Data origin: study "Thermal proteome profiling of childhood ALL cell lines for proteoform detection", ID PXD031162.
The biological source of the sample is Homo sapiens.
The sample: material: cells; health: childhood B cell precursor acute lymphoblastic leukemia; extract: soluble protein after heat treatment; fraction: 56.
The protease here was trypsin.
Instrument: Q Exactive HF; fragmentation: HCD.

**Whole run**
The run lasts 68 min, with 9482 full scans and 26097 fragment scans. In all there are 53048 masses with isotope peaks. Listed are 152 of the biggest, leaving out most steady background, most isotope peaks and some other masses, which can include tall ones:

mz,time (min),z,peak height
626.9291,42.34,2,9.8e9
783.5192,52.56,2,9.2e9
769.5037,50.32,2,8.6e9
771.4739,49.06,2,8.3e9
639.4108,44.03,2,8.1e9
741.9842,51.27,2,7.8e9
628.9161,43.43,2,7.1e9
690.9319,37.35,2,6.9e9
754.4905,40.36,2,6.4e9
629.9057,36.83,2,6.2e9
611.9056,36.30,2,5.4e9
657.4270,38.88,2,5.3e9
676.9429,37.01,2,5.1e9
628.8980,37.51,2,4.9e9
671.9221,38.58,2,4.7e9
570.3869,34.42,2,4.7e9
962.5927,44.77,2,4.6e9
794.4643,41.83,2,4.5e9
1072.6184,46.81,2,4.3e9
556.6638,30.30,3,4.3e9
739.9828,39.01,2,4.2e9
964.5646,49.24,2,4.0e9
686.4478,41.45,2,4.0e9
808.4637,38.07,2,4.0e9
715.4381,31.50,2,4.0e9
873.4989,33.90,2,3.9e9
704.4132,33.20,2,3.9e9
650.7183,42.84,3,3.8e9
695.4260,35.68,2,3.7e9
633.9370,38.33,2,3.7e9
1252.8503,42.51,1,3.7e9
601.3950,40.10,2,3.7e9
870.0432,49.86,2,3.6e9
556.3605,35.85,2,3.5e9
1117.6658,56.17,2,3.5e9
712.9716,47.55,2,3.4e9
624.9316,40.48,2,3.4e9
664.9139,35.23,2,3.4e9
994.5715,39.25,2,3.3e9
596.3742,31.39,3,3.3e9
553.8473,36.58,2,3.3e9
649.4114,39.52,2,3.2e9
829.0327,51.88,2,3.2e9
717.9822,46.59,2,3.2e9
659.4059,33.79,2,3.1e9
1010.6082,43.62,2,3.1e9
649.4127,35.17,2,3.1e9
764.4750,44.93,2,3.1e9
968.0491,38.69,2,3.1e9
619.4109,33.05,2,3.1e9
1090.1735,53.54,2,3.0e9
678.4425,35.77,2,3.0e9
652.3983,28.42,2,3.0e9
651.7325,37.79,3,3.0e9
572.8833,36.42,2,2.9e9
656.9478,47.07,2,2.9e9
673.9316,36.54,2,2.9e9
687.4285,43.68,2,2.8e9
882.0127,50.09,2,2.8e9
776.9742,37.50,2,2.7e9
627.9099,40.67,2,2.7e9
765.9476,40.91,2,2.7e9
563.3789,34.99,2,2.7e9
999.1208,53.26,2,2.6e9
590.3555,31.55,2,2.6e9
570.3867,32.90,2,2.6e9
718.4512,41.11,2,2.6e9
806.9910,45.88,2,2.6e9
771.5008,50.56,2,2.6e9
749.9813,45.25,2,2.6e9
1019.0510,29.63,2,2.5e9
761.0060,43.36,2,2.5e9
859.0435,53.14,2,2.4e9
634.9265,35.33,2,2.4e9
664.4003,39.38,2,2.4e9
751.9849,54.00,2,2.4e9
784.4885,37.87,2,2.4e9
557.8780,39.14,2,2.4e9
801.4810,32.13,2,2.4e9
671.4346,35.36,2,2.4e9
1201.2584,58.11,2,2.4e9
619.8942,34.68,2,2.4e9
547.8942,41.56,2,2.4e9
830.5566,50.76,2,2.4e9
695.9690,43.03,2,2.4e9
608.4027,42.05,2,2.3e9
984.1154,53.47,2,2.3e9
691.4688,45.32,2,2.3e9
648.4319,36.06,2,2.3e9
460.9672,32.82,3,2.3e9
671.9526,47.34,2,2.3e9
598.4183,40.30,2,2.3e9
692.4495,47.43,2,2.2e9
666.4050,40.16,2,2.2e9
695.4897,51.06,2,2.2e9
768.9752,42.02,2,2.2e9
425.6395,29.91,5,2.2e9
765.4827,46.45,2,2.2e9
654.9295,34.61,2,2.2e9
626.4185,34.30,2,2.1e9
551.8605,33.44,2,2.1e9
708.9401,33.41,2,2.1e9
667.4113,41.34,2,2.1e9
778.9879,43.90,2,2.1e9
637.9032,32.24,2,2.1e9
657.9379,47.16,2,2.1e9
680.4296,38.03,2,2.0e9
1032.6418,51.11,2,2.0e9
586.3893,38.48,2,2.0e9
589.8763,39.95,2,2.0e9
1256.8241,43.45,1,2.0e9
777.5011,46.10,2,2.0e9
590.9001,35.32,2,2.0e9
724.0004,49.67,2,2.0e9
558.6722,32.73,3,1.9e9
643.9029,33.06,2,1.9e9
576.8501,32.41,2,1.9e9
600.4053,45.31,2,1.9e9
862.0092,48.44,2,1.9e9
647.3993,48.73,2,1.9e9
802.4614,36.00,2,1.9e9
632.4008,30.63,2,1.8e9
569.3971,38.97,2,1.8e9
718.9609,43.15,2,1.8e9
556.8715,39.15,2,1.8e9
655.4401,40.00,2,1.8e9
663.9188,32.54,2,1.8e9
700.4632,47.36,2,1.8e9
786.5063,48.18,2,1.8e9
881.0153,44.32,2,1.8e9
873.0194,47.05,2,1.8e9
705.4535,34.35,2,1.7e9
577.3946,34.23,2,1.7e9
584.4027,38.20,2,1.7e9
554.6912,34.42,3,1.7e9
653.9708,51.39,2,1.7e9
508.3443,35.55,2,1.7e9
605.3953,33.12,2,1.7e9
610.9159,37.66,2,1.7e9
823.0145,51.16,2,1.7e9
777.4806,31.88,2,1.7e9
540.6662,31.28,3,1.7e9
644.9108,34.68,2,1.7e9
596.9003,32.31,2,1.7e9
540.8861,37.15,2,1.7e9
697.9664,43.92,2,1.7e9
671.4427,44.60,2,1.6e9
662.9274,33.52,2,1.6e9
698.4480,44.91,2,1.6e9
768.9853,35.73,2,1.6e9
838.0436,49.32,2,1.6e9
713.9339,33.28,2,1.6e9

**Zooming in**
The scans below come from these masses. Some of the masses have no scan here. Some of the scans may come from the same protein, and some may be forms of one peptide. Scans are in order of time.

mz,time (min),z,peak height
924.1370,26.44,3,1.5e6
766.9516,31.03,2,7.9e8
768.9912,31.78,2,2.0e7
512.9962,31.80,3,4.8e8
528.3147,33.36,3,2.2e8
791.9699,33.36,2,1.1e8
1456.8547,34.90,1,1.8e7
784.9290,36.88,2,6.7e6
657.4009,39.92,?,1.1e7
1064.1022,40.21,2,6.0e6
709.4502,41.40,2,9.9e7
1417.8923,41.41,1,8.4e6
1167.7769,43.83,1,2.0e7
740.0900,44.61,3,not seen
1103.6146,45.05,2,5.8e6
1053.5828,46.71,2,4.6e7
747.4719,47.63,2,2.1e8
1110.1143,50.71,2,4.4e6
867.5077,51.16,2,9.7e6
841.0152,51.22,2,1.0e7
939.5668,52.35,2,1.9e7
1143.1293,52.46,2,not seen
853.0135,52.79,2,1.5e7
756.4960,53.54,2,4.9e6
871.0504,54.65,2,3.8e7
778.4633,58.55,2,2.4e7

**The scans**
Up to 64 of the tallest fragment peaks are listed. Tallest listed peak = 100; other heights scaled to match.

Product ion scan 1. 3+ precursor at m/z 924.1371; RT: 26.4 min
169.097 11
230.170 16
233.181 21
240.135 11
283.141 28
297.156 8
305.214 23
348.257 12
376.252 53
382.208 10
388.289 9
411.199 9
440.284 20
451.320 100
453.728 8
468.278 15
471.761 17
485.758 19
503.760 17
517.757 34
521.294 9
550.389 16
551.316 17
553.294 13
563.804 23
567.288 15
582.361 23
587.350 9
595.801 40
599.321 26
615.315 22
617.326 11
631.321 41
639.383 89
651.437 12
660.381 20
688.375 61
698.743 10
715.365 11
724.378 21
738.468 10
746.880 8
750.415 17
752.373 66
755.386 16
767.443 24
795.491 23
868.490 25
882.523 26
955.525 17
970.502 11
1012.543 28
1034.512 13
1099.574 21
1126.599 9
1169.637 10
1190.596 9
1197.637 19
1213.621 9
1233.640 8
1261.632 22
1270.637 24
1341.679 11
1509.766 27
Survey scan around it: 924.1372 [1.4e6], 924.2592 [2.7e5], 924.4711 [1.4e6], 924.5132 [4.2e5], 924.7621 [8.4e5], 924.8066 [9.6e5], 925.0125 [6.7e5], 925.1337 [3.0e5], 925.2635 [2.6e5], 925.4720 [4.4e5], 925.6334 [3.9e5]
Leading candidate: (tmtpro)-YM(ox)HPGQVGAPAAGNSGSTQGMK(tmtpro)
Chance of being right: 0.99
Source protein: Zinc finger protein 608 (ZNF608, Q9ULD9)
Ion assignments:
169.097,int AP
240.135,int APA
283.141,int PGQ
297.156,int GAPA
305.214,whole tag
382.208,int PGQV
411.199,int PAAGN
440.284,a(1)
451.320,y(1)
453.728,b(5)(2+)
468.278,b(1)
517.757,b(6)(2+)
551.316,b(2)-CH4SO
567.288,b(7)(2+)
582.361,y(2)
595.801,b(8)(2+)
615.315,b(2)
631.321,b(9)(2+)
639.383,y(3)
688.375,b(3)-CH4SO
715.365,b(11)(2+)
724.378,a(3)
746.880,y(13)-NH3(2+)
750.415,y(4)-NH3
752.373,b(3)
755.386,y(13)(2+)
767.443,y(4)
868.490,y(5)
955.525,y(6)
970.502,b(6)-CH4SO
1012.543,y(7)
1034.512,b(6)
1099.574,y(8)
1126.599,b(8)-CH4SO
1190.596,b(8)
1197.637,b(9)-CH4SO
1213.621,y(9)
1233.640,a(9)
1261.632,b(9)
1270.637,y(10)
1341.679,y(11)
1509.766,y(13)

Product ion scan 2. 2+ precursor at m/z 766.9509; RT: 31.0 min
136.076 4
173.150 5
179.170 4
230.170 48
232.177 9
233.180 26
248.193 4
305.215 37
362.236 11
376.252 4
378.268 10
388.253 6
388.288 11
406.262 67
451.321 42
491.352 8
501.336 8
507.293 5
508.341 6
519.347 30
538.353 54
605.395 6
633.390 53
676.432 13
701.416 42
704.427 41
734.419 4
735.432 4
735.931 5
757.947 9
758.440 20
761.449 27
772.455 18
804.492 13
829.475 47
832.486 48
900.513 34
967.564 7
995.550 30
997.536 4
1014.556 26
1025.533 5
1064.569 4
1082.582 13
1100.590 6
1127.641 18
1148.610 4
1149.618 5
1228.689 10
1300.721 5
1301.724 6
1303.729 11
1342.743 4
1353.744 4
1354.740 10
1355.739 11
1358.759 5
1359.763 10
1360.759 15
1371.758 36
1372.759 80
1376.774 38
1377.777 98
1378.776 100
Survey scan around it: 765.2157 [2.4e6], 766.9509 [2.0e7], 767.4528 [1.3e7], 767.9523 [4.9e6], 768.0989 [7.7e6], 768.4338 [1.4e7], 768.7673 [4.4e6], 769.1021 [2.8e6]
Leading candidate: (tmtpro)-TLNAGAYSK(tmtpro)
Chance of being right: 0.99
Source protein: Palmitoyl-protein thioesterase 1 (PPT1, P50897)
Ion assignments:
136.076,Imm-Y
305.215,whole tag
378.268,a(1)
406.262,b(1)
451.321,y(1)
491.352,a(2)
501.336,b(2)-H2O
519.347,b(2)
538.353,y(2)
605.395,a(3)
633.390,b(3)
676.432,a(4)
701.416,y(3)
704.427,b(4)
757.947,parent-H2O(2+)
758.440,parent-NH3(2+)
761.449,b(5)
772.455,y(4)
804.492,a(6)
829.475,y(5)
832.486,b(6)
900.513,y(6)
995.550,b(7)
997.536,y(7)-NH3
1014.556,y(7)
1064.569,b(8)-H2O
1082.582,b(8)
1127.641,y(8)

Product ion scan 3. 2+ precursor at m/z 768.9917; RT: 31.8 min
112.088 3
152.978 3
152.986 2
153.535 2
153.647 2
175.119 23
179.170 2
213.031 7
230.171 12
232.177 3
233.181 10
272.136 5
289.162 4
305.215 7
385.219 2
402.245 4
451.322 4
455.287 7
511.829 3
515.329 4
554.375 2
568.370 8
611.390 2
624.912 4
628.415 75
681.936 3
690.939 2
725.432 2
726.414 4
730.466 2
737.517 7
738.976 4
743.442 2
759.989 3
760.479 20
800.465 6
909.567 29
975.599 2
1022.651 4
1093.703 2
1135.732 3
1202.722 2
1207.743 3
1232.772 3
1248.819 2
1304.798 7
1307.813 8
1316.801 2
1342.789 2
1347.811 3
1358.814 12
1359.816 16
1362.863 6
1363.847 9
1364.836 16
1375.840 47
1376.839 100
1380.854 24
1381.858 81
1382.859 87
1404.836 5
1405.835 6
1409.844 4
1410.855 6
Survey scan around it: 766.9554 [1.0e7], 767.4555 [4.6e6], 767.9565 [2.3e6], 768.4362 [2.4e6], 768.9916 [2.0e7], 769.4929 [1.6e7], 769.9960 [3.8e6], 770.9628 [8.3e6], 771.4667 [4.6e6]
Leading candidate: (tmtpro)-K(tmtpro)GDLLLNR
Chance of being right: 0.99
Source protein: 26S proteasome non-ATPase regulatory subunit 6 (PSMD6, Q15008)
Ion assignments:
112.088,Imm-R-NH3
175.119,y(1)
272.136,y(2)-NH3
289.162,y(2)
305.215,whole tag
385.219,y(3)-NH3
402.245,y(3)
455.287,int DLLL
511.829,b(4)(2+)
515.329,y(4)
568.370,b(5)(2+)
611.390,y(5)-NH3
624.912,b(6)(2+)
628.415,y(5)
681.936,b(7)(2+)
725.432,y(6)-H2O
726.414,y(6)-NH3
737.517,b(1)
743.442,y(6)
759.989,parent-H2O(2+)
760.479,parent-NH3(2+)
800.465,y(7)
909.567,b(3)
1022.651,b(4)
1135.732,b(5)
1248.819,b(6)
1362.863,b(7)

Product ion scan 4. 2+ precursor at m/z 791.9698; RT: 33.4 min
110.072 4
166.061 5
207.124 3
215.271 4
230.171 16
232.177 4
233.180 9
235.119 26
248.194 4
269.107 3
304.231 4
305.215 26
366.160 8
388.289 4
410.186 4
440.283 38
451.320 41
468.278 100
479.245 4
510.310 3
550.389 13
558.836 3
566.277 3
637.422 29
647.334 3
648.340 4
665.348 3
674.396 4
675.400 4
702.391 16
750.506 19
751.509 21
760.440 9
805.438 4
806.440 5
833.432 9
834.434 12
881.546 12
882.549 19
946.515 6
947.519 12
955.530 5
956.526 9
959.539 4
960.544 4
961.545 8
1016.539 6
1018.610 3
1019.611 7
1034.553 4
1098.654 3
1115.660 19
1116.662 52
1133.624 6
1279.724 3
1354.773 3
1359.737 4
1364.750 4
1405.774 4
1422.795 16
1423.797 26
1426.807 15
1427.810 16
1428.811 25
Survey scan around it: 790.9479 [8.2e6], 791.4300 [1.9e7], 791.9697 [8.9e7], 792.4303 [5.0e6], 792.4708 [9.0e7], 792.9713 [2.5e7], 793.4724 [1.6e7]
Leading candidate: (tmtpro)-YPHMLSVK(tmtpro)
Chance of being right: 0.99
Source protein: U6 snRNA-associated Sm-like protein LSm2 (LSM2, Q9Y333)
Ion assignments:
110.072,Imm-H
207.124,int PH-CO
235.119,int PH
269.107,int HM
305.215,whole tag
366.160,int PHM
440.283,a(1)
451.320,y(1)
468.278,b(1)
479.245,int PHML
550.389,y(2)
566.277,int PHMLS
637.422,y(3)
665.348,int PHMLSV
674.396,a(3)
702.391,b(3)
750.506,y(4)
805.438,a(4)
833.432,b(4)
881.546,y(5)
946.515,b(5)
1018.610,y(6)
1115.660,y(7)

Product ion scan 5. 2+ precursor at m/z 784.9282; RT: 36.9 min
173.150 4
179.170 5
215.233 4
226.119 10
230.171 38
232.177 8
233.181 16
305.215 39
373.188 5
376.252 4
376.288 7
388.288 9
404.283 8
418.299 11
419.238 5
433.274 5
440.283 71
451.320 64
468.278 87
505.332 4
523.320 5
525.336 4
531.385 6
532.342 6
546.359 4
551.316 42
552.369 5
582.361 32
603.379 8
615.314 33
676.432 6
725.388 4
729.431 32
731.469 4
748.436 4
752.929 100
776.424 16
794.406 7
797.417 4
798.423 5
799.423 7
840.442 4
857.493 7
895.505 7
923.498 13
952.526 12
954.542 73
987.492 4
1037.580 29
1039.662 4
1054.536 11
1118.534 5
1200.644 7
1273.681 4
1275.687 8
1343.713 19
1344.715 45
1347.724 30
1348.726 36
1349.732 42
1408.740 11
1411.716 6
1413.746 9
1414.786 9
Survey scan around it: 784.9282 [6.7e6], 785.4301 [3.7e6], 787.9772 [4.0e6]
Leading candidate: (tmtpro)-YM(ox)PQFMK(tmtpro)
Chance of being right: 0.99
Source protein: Oligoribonuclease, mitochondrial (REXO2, Q9Y3B8)
Ion assignments:
305.215,whole tag
373.188,int PQF
440.283,a(1)
451.320,y(1)
468.278,b(1)
551.316,b(2)-CH4SO
582.361,y(2)
615.314,b(2)
729.431,y(3)
752.929,parent-CH4SO(2+)
776.424,b(4)-CH4SO
857.493,y(4)
923.498,b(5)-CH4SO
954.542,y(5)
987.492,b(5)
1037.580,y(6)-CH4SO
1054.536,b(6)-CH4SO
1118.534,b(6)

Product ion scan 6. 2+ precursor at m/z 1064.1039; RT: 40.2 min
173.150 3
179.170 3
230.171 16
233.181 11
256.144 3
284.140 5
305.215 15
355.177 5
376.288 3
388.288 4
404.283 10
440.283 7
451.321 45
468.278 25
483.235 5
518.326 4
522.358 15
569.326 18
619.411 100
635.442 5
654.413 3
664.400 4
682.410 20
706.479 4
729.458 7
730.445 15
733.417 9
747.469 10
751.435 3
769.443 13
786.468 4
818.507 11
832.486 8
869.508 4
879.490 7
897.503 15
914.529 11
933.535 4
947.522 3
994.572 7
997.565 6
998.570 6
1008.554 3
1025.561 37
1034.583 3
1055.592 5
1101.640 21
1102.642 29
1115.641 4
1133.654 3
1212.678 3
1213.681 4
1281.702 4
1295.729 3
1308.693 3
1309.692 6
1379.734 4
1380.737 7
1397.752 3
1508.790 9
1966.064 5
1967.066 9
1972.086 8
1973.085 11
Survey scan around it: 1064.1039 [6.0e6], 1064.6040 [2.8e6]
Leading candidate: (tmtpro)-VNSQVTTVC(cam)QALAK(tmtpro)
Chance of being right: 0.90
Source protein: Palmitoyl-protein thioesterase 1 (PPT1, P50897)
Ion assignments:
305.215,whole tag
376.288,a(1)
404.283,b(1)
451.321,y(1)
518.326,b(2)
522.358,y(2)
635.442,y(3)
706.479,y(4)
733.417,b(4)
832.486,b(5)
933.535,b(6)
994.572,y(6)
1034.583,b(7)
1055.592,parent-NH3(2+)
1115.641,b(8)-H2O
1133.654,b(8)
1295.729,y(9)
Looks chimeric with: (tmtpro)-YTLSQQPWAQPAK(tmtpro) (2+, m/z 1063.60): b(2) 569.326, y(3) 619.411, b(3) 682.410, y(4) 747.469, b(4) 769.443, y(5) 818.507, b(5) 897.503, b(6) 1025.561, y(7) 1101.640, b(8) 1308.693, b(9) 1379.734

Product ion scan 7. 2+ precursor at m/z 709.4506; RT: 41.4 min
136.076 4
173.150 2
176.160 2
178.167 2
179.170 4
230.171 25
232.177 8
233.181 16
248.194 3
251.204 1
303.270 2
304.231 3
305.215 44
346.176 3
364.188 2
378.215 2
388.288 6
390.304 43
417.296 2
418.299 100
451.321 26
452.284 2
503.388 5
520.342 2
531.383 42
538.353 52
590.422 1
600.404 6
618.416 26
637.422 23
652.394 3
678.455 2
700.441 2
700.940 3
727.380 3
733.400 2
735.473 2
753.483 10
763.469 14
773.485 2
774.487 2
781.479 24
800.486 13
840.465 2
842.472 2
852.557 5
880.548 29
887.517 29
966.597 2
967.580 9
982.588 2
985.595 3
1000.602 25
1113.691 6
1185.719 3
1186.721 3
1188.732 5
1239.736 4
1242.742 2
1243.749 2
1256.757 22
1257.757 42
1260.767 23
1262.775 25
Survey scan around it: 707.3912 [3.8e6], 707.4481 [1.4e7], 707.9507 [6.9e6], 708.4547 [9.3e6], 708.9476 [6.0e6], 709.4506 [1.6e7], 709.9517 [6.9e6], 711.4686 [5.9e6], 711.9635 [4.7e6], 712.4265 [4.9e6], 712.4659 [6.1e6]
Leading candidate: (tmtpro)-IISYVSK(tmtpro)
Chance of being right: 0.99
Source protein: Oxaloacetate tautomerase FAHD1, mitochondrial (FAHD1, Q6P587)
Ion assignments:
136.076,Imm-Y
305.215,whole tag
346.176,int ISY-H2O
364.188,int ISY
390.304,a(1)
418.299,b(1)
451.321,y(1)
503.388,a(2)
520.342,y(2)-H2O
531.383,b(2)
538.353,y(2)
590.422,a(3)
600.404,b(3)-H2O
618.416,b(3)
637.422,y(3)
700.441,parent-H2O(2+)
700.940,parent-NH3(2+)
753.483,a(4)
763.469,b(4)-H2O
781.479,b(4)
800.486,y(4)
852.557,a(5)
880.548,b(5)
887.517,y(5)
967.580,b(6)
982.588,y(6)-H2O
1000.602,y(6)

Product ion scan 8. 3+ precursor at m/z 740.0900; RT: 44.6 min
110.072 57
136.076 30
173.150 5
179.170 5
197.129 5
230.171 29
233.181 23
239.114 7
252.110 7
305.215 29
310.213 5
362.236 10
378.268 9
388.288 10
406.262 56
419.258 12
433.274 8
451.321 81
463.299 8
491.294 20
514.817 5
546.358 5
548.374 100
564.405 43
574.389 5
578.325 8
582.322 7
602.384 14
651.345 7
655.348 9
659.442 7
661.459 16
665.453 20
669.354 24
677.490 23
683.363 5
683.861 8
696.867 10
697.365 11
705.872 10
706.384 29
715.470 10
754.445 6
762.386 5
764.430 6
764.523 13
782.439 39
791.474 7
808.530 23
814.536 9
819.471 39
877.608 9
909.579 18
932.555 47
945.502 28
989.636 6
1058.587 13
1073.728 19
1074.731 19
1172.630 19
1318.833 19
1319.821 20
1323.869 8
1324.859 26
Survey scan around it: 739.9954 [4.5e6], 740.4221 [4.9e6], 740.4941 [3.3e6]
Leading candidate: (tmtpro)-NYSIYLNHTMLLK(tmtpro)
Chance of being right: 0.99
Source protein: eIF-2-alpha kinase GCN2 (EIF2AK4, Q9P2K8)
Ion assignments:
110.072,Imm-H
136.076,Imm-Y
239.114,int HT
252.110,int NH
305.215,whole tag
419.258,b(1)
451.321,y(1)
514.817,y(6)-H2O(2+)
564.405,y(2)
582.322,b(2)
651.345,b(3)-H2O
655.348,b(8)(2+)
669.354,b(3)
677.490,y(3)
696.867,b(9)-H2O(2+)
697.365,b(9)-NH3(2+)
705.872,b(9)(2+)
754.445,a(4)
762.386,b(10)-H2O(2+)
764.430,b(4)-H2O
782.439,b(4)
808.530,y(4)
909.579,y(5)
945.502,b(5)
1058.587,b(6)
1172.630,b(7)
Looks chimeric with: (tmtpro)-TPVIVTLK(tmtpro) (2+, m/z 740.00): b(3) 602.384, y(3) 665.453, b(4) 715.470, y(4) 764.523, b(5) 814.536, y(5) 877.608, y(7) 1073.728

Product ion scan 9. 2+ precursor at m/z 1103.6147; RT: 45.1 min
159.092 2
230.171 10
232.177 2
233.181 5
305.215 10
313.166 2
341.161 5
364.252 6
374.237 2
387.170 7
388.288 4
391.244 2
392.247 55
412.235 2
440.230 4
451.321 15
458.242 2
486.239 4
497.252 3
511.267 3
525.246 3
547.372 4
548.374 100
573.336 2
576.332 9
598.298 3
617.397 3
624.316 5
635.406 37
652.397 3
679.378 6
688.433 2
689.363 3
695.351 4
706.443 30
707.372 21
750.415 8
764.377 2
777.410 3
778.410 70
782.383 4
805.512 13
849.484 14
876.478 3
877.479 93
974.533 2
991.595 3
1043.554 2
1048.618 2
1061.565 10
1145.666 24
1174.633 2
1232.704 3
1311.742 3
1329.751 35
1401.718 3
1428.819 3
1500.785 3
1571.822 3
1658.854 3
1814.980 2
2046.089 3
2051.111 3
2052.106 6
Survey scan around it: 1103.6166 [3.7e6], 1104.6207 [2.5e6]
Leading candidate: (tmtpro)-SPSMAVPSPGWVASPK(tmtpro)
Chance of being right: 0.99
Source protein: B-cell CLL/lymphoma 9-like protein (BCL9L, Q86UU0)
Ion assignments:
159.092,Imm-W
305.215,whole tag
341.161,int PGW
364.252,a(1)
387.170,int PSMA
392.247,b(1)
440.230,int PGWV
451.321,y(1)
486.239,int PSMAV
511.267,int PGWVA
525.246,int PSPGW
548.374,y(2)
573.336,y(8)(2+)
576.332,b(3)
598.298,int PGWVAS
617.397,y(3)-H2O
624.316,int PSPGWV
635.406,y(3)
679.378,a(4)
688.433,y(4)-H2O
689.363,b(4)-H2O
706.443,y(4)
707.372,b(4)
750.415,a(5)
778.410,b(5)
805.512,y(5)
849.484,a(6)
877.479,b(6)
974.533,b(7)
991.595,y(6)
1043.554,b(8)-H2O
1048.618,y(7)
1061.565,b(8)
1145.666,y(8)
1232.704,y(9)
1311.742,y(10)-H2O
1329.751,y(10)
1401.718,b(11)
1428.819,y(11)
1500.785,b(12)
1571.822,b(13)
1658.854,b(14)
1814.980,y(15)

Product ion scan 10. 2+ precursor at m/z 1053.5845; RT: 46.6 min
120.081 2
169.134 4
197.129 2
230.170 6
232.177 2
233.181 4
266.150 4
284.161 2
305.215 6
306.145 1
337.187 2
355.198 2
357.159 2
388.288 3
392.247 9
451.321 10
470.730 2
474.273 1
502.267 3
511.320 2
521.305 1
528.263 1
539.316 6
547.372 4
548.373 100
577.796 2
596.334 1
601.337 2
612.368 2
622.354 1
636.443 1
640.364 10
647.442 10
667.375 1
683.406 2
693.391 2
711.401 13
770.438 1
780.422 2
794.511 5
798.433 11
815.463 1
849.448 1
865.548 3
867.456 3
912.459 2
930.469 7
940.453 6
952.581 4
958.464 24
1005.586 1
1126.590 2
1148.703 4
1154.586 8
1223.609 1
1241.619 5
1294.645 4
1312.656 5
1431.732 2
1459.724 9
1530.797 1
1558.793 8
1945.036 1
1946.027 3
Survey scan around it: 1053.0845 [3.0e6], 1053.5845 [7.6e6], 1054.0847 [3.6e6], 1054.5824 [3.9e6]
Leading candidate: (tmtpro)-SFTASC(cam)PVSAFVPK(tmtpro)
Chance of being right: 0.99
Source protein: Oxaloacetate tautomerase FAHD1, mitochondrial (FAHD1, Q6P587)
Ion assignments:
120.081,Imm-F
169.134,int PV-CO
197.129,int PV
266.150,int PVS-H2O
284.161,int PVS
305.215,whole tag
306.145,int SAF
355.198,int PVSA
357.159,int C(cam)PV
392.247,b(1)
451.321,y(1)
502.267,int PVSAF
511.320,a(2)
521.305,b(2)-H2O
539.316,b(2)
548.373,y(2)
601.337,int PVSAFV
612.368,a(3)
622.354,b(3)-H2O
640.364,b(3)
647.442,y(3)
683.406,a(4)
693.391,b(4)-H2O
711.401,b(4)
770.438,a(5)
780.422,b(5)-H2O
794.511,y(4)
798.433,b(5)
849.448,y(13)-NH3(2+)
865.548,y(5)
930.469,a(6)
940.453,b(6)-H2O
952.581,y(6)
958.464,b(6)
1126.590,a(8)
1148.703,y(8)
1154.586,b(8)
1223.609,b(9)-H2O
1241.619,b(9)
1294.645,b(10)-H2O
1312.656,b(10)
1431.732,a(11)
1459.724,b(11)
1530.797,a(12)
1558.793,b(12)

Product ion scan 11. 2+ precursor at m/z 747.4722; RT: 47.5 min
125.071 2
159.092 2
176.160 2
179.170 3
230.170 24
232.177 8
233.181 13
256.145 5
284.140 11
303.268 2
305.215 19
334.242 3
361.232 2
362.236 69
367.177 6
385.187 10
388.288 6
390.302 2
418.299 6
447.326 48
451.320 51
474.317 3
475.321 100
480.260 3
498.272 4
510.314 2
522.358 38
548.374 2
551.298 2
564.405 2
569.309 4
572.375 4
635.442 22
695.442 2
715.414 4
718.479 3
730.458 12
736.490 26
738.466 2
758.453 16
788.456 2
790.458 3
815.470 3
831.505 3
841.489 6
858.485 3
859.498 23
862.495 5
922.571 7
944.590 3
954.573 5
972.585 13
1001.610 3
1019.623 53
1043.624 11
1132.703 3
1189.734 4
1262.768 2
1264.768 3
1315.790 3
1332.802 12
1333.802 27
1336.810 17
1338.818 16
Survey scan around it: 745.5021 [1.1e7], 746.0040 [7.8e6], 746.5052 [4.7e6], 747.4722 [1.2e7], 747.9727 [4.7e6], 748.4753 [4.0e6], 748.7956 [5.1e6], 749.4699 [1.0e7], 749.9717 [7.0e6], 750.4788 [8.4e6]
Leading candidate: (tmtpro)-GLPWTLAK(tmtpro)
Chance of being right: 0.99
Source protein: Oxaloacetate tautomerase FAHD1, mitochondrial (FAHD1, Q6P587)
Ion assignments:
159.092,Imm-W
256.145,int PW-CO
284.140,int PW
305.215,whole tag
334.242,a(1)
362.236,b(1)
367.177,int PWT-H2O
385.187,int PWT
447.326,a(2)
451.320,y(1)
475.321,b(2)
498.272,int LPWT
510.314,y(6)(2+)
522.358,y(2)
569.309,int PWTLA
572.375,b(3)
635.442,y(3)
718.479,y(4)-H2O
730.458,a(4)
736.490,y(4)
738.466,parent-H2O(2+)
758.453,b(4)
831.505,a(5)
841.489,b(5)-H2O
859.498,b(5)
922.571,y(5)
944.590,a(6)
954.573,b(6)-H2O
972.585,b(6)
1001.610,y(6)-H2O
1019.623,y(6)
1043.624,b(7)
1132.703,y(7)

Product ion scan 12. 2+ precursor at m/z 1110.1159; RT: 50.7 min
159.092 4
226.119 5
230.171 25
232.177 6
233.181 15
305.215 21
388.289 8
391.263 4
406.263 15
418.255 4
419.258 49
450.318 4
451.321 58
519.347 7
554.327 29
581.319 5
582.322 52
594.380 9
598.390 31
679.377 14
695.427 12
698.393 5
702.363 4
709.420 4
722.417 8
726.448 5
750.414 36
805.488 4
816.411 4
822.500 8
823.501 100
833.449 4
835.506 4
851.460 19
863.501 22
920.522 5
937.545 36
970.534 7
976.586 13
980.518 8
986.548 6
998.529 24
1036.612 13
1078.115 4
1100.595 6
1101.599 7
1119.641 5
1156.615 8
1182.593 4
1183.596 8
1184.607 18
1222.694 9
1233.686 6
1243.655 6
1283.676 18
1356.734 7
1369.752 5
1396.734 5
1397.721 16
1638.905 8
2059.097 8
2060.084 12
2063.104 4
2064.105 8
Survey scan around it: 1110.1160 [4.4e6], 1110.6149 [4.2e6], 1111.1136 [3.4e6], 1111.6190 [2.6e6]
Leading candidate: (tmtpro)-TIC(cam)AILE(me)NYQTE(me)K(tmtpro)
Chance of being right: 0.90
Source protein: Serine--tRNA ligase, cytoplasmic (SARS1, P49591)
Ion assignments:
305.215,whole tag
406.263,b(1)
451.321,y(1)
519.347,b(2)
594.380,y(2)
679.377,b(3)
695.427,y(3)
722.417,a(4)
750.414,b(4)
835.506,a(5)
863.501,b(5)
976.586,b(6)
986.548,y(5)
1100.595,y(6)
1101.599,parent-NH3(2+)
1119.641,b(7)
1233.686,b(8)
1243.655,y(7)
1356.734,y(8)

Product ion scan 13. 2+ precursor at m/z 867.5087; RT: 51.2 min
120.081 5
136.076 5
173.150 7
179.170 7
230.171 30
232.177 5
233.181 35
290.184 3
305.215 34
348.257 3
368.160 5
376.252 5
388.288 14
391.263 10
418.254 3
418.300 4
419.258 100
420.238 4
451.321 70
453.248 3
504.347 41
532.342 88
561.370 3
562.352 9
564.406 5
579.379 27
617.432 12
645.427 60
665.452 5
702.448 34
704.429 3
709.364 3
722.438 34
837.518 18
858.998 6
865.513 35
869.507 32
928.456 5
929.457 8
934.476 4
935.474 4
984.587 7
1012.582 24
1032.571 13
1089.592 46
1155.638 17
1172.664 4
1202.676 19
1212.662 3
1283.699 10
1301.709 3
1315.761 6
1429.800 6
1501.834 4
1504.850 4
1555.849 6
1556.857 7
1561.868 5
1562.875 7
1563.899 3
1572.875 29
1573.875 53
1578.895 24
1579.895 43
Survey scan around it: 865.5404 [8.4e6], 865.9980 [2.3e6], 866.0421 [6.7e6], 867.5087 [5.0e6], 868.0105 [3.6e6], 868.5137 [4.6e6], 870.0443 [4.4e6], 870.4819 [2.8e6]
Leading candidate: (tmtpro)-NIIGYFE(me)QK(tmtpro)
Chance of being right: 0.90
Source protein: Endoplasmic reticulum resident protein 44 (ERP44, Q9BS26)
Ion assignments:
120.081,Imm-F
136.076,Imm-Y
305.215,whole tag
368.160,int GYF
391.263,a(1)
419.258,b(1)
451.321,y(1)
504.347,a(2)
532.342,b(2)
561.370,y(2)-H2O
562.352,y(2)-NH3
579.379,y(2)
617.432,a(3)
645.427,b(3)
702.448,b(4)
704.429,y(3)-H2O
722.438,y(3)
837.518,a(5)
858.998,parent-NH3(2+)
865.513,b(5)
869.507,y(4)
984.587,a(6)
1012.582,b(6)
1032.571,y(5)
1089.592,y(6)
1155.638,b(7)
1202.676,y(7)
1283.699,b(8)
1315.761,y(8)

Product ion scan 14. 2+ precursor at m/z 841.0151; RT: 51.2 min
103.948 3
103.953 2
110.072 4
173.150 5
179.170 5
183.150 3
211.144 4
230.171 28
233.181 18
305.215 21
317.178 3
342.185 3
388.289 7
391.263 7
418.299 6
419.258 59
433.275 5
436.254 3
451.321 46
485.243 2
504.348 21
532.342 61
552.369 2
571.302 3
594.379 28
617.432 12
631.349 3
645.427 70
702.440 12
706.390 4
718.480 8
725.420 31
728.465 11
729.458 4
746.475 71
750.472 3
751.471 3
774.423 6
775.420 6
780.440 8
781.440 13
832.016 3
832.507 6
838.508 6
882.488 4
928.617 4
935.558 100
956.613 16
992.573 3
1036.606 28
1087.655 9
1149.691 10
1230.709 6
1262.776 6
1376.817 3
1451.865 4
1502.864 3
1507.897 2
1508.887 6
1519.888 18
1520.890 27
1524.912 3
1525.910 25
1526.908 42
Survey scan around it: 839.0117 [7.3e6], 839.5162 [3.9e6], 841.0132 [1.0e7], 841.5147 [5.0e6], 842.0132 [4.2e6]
Leading candidate: (tmtpro)-NLLTPLME(me)K(tmtpro)
Chance of being right: 0.90
Source protein: Exportin-T (XPOT, O43592)
Ion assignments:
183.150,int PL-CO
211.144,int PL
305.215,whole tag
342.185,int PLM
391.263,a(1)
419.258,b(1)
451.321,y(1)
485.243,int PLME(me)
504.348,a(2)
532.342,b(2)
594.379,y(2)
617.432,a(3)
645.427,b(3)
718.480,a(4)
725.420,y(3)
728.465,b(4)-H2O
746.475,b(4)
832.016,parent-H2O(2+)
832.507,parent-NH3(2+)
838.508,y(4)
928.617,a(6)
935.558,y(5)
956.613,b(6)
1036.606,y(6)
1087.655,b(7)
1149.691,y(7)
1230.709,b(8)
1262.776,y(8)

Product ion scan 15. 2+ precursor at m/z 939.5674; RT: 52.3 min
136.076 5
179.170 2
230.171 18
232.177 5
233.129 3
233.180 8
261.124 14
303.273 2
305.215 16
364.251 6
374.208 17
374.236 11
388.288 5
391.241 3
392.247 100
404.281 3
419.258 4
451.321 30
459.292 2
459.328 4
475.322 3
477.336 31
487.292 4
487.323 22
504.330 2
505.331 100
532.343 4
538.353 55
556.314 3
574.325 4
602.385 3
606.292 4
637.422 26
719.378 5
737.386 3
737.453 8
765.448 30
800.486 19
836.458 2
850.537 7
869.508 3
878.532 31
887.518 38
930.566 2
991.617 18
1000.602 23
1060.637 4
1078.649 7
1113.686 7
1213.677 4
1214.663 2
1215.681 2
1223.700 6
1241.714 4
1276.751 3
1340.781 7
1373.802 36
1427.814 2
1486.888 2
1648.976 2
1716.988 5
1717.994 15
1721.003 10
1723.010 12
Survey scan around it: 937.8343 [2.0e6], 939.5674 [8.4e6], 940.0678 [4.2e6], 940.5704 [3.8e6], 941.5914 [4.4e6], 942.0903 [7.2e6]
Against scan 7, the neutral mass is about 460.23 Da heavier. The peaks in common include scan 7's y(1), y(2), y(3), y(4), y(5) and y(6). Shifted by that mass: scan 7's b(1) to 878.532 (b(5) here), b(2) to 991.617 (b(6) here), b(3) to 1078.649 (b(7) here), b(4) to 1241.714 (b(8) here), b(5) to 1340.781 (b(9) here).
Leading candidate: (tmtpro)-SIPYIISYVSK(tmtpro)
Chance of being right: 0.99
Source protein: Oxaloacetate tautomerase FAHD1, mitochondrial (FAHD1, Q6P587)
Ion assignments:
136.076,Imm-Y
233.129,int PY-CO
261.124,int PY
305.215,whole tag
364.251,a(1)
374.208,int IPY
392.247,b(1)
451.321,y(1)
477.336,a(2)
487.292,int IPYI
487.323,b(2)-H2O
505.331,b(2)
538.353,y(2)
574.325,int PYIIS
602.385,b(3)
637.422,y(3)
737.386,int PYIISY
737.453,a(4)
765.448,b(4)
800.486,y(4)
850.537,a(5)
869.508,y(5)-H2O
878.532,b(5)
887.518,y(5)
930.566,parent-H2O(2+)
991.617,b(6)
1000.602,y(6)
1060.637,b(7)-H2O
1078.649,b(7)
1113.686,y(7)
1223.700,b(8)-H2O
1241.714,b(8)
1276.751,y(8)
1340.781,b(9)
1373.802,y(9)
1427.814,b(10)
1486.888,y(10)

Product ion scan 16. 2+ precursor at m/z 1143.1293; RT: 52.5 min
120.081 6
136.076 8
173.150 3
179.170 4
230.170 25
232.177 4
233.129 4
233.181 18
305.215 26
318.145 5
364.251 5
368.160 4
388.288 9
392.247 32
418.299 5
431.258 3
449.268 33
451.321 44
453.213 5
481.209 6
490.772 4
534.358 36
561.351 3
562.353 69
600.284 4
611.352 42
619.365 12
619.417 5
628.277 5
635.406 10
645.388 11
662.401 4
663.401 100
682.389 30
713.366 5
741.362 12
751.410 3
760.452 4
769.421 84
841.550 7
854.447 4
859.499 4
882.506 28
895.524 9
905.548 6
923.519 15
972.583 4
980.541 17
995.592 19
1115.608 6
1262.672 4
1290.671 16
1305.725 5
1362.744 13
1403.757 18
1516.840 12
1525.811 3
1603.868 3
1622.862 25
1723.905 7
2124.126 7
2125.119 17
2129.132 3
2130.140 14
Leading candidate: (tmtpro)-SGITPYGYFLISAC(cam)K(tmtpro)
Chance of being right: 0.99
Source protein: Serine-threonine kinase receptor-associated protein (STRAP, Q9Y3F4)
Ion assignments:
120.081,Imm-F
136.076,Imm-Y
305.215,whole tag
318.145,int PYG
364.251,a(1)
368.160,int GYF
392.247,b(1)
431.258,b(2)-H2O
449.268,b(2)
451.321,y(1)
481.209,int PYGY
534.358,a(3)
562.353,b(3)
611.352,y(2)
628.277,int PYGYF
635.406,a(4)
645.388,b(4)-H2O
663.401,b(4)
682.389,y(3)
741.362,int PYGYFL
751.410,y(4)-H2O
760.452,b(5)
769.421,y(4)
882.506,y(5)
895.524,a(6)
923.519,b(6)
980.541,b(7)
995.592,y(6)
1262.672,a(9)
1290.671,b(9)
1305.725,y(8)
1362.744,y(9)
1403.757,b(10)
1516.840,b(11)
1525.811,y(10)
1603.868,b(12)
1622.862,y(11)
1723.905,y(12)

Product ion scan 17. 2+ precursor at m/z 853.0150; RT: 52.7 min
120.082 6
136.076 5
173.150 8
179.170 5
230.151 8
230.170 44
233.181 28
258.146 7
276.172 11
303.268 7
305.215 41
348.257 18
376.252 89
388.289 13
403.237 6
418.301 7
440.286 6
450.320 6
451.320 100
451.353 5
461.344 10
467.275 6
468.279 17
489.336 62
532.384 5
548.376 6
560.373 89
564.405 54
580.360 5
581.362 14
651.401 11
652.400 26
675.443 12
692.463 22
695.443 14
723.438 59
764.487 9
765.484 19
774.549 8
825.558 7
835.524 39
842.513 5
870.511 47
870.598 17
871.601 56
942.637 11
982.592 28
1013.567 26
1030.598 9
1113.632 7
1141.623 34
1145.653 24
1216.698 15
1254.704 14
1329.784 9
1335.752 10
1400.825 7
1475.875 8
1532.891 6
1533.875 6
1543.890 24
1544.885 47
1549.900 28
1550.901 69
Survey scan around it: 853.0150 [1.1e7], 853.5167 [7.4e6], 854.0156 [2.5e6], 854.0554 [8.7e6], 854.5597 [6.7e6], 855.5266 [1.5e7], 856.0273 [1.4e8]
Leading candidate: (tmtpro)-ALAYFE(me)QLK(tmtpro)
Chance of being right: 0.90
Source protein: Exportin-T (XPOT, O43592)
Ion assignments:
120.082,Imm-F
136.076,Imm-Y
305.215,whole tag
348.257,a(1)
376.252,b(1)
451.320,y(1)
461.344,a(2)
489.336,b(2)
532.384,a(3)
560.373,b(3)
564.405,y(2)
675.443,y(3)-NH3
692.463,y(3)
695.443,a(4)
723.438,b(4)
835.524,y(4)
842.513,a(5)
870.511,b(5)
982.592,y(5)
1013.567,b(6)
1113.632,a(7)
1141.623,b(7)
1145.653,y(6)
1216.698,y(7)
1254.704,b(8)
1329.784,y(8)

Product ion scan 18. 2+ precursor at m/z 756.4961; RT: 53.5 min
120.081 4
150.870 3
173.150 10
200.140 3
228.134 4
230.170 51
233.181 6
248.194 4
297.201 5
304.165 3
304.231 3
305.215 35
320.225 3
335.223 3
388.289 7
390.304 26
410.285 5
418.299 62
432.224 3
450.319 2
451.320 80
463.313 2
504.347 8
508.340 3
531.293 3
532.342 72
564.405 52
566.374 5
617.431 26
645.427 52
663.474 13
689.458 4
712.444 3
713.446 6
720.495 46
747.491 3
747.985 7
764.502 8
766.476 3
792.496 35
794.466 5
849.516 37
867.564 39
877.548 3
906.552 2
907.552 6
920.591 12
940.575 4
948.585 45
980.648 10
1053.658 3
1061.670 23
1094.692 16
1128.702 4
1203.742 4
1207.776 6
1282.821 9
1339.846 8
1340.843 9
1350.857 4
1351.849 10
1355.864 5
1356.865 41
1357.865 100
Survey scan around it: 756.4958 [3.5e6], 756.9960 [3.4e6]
Leading candidate: (tmtpro)-LNIFGVIK(tmtpro)
Chance of being right: 0.99
Source protein: Transferrin receptor protein 1 (TFRC, P02786)
Ion assignments:
120.081,Imm-F
200.140,int NI-CO
228.134,int NI
304.165,int FGV
305.215,whole tag
390.304,a(1)
418.299,b(1)
432.224,int NIFG
451.320,y(1)
504.347,a(2)
532.342,b(2)
564.405,y(2)
617.431,a(3)
645.427,b(3)
663.474,y(3)
720.495,y(4)
747.491,parent-H2O(2+)
747.985,parent-NH3(2+)
764.502,a(4)
792.496,b(4)
849.516,b(5)
867.564,y(5)
920.591,a(6)
948.585,b(6)
980.648,y(6)
1061.670,b(7)
1094.692,y(7)

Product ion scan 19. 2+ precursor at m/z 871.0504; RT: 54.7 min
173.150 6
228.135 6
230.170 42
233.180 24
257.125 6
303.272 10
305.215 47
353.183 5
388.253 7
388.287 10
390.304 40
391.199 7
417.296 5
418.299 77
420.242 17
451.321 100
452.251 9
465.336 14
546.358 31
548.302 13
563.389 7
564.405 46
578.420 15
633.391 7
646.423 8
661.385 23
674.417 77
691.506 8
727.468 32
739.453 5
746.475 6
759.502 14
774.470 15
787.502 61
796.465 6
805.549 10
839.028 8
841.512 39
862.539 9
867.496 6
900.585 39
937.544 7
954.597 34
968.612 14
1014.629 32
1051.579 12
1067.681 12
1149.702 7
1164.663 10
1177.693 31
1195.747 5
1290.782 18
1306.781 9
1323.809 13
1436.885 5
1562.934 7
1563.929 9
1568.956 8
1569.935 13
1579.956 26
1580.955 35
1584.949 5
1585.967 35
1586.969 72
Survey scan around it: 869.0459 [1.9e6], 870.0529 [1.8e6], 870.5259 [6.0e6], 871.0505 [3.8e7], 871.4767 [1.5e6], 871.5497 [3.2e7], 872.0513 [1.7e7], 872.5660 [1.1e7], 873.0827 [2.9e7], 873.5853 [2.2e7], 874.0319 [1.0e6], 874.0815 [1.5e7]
Leading candidate: (tmtpro)-IQQILNYIK(tmtpro)
Chance of being right: 0.99
Source protein: Histone deacetylase 8 (HDAC8, Q9BY41)
Ion assignments:
228.135,int LN
257.125,int QQ
305.215,whole tag
390.304,a(1)
391.199,int LNY
418.299,b(1)
451.321,y(1)
546.358,b(2)
564.405,y(2)
646.423,a(3)
674.417,b(3)
727.468,y(3)
759.502,a(4)
787.502,b(4)
841.512,y(4)
862.539,parent-NH3(2+)
900.585,b(5)
954.597,y(5)
1014.629,b(6)
1067.681,y(6)
1149.702,a(7)
1177.693,b(7)
1195.747,y(7)
1290.782,b(8)
1306.781,y(8)-NH3
1323.809,y(8)

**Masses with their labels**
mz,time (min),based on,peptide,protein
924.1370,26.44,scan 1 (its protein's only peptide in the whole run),(tmtpro)-YM(ox)HPGQVGAPAAGNSGSTQGMK(tmtpro),ZNF608 (rests on one peptide)
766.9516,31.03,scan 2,(tmtpro)-TLNAGAYSK(tmtpro),PPT1
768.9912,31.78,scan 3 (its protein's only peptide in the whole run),(tmtpro)-K(tmtpro)GDLLLNR,PSMD6 (rests on one peptide)
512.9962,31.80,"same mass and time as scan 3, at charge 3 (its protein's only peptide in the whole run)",(tmtpro)-K(tmtpro)GDLLLNR,PSMD6 (rests on one peptide)
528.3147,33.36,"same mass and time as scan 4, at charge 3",(tmtpro)-YPHMLSVK(tmtpro),LSM2
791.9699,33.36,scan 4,(tmtpro)-YPHMLSVK(tmtpro),LSM2
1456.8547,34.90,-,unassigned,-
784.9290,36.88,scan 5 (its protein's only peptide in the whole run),(tmtpro)-YM(ox)PQFMK(tmtpro),REXO2 (rests on one peptide)
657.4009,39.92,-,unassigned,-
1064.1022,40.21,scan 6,(tmtpro)-VNSQVTTVC(cam)QALAK(tmtpro),PPT1
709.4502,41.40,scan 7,(tmtpro)-IISYVSK(tmtpro),FAHD1
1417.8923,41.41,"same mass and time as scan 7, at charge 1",(tmtpro)-IISYVSK(tmtpro),FAHD1
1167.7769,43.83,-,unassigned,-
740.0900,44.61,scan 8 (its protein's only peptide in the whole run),(tmtpro)-NYSIYLNHTMLLK(tmtpro),EIF2AK4 (rests on one peptide)
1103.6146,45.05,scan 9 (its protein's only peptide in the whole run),(tmtpro)-SPSMAVPSPGWVASPK(tmtpro),BCL9L (rests on one peptide)
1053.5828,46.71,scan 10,(tmtpro)-SFTASC(cam)PVSAFVPK(tmtpro),FAHD1
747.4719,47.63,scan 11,(tmtpro)-GLPWTLAK(tmtpro),FAHD1
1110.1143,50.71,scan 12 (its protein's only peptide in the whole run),(tmtpro)-TIC(cam)AILE(me)NYQTE(me)K(tmtpro),SARS1 (rests on one peptide)
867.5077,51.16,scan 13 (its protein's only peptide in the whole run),(tmtpro)-NIIGYFE(me)QK(tmtpro),ERP44 (rests on one peptide)
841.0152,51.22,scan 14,(tmtpro)-NLLTPLME(me)K(tmtpro),XPOT
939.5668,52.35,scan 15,(tmtpro)-SIPYIISYVSK(tmtpro),FAHD1
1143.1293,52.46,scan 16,(tmtpro)-SGITPYGYFLISAC(cam)K(tmtpro),STRAP
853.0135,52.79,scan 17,(tmtpro)-ALAYFE(me)QLK(tmtpro),XPOT
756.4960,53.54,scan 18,(tmtpro)-LNIFGVIK(tmtpro),TFRC
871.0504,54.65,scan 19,(tmtpro)-IQQILNYIK(tmtpro),HDAC8
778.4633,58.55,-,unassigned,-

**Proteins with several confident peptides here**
- Scans 2 and 6: 2 peptides of Palmitoyl-protein thioesterase 1 (PPT1, P50897). These scans cover residues 88-101 and 166-174 of its 306 residues.
- Scans 7, 10, 11 and 15: 4 peptides of Oxaloacetate tautomerase FAHD1, mitochondrial (FAHD1, Q6P587). These scans cover residues 113-134 and 165-175 of its 221 residues.
- Scans 14 and 17: 2 peptides of Exportin-T (XPOT, O43592). These scans cover residues 21-29 and 619-627 of its 962 residues.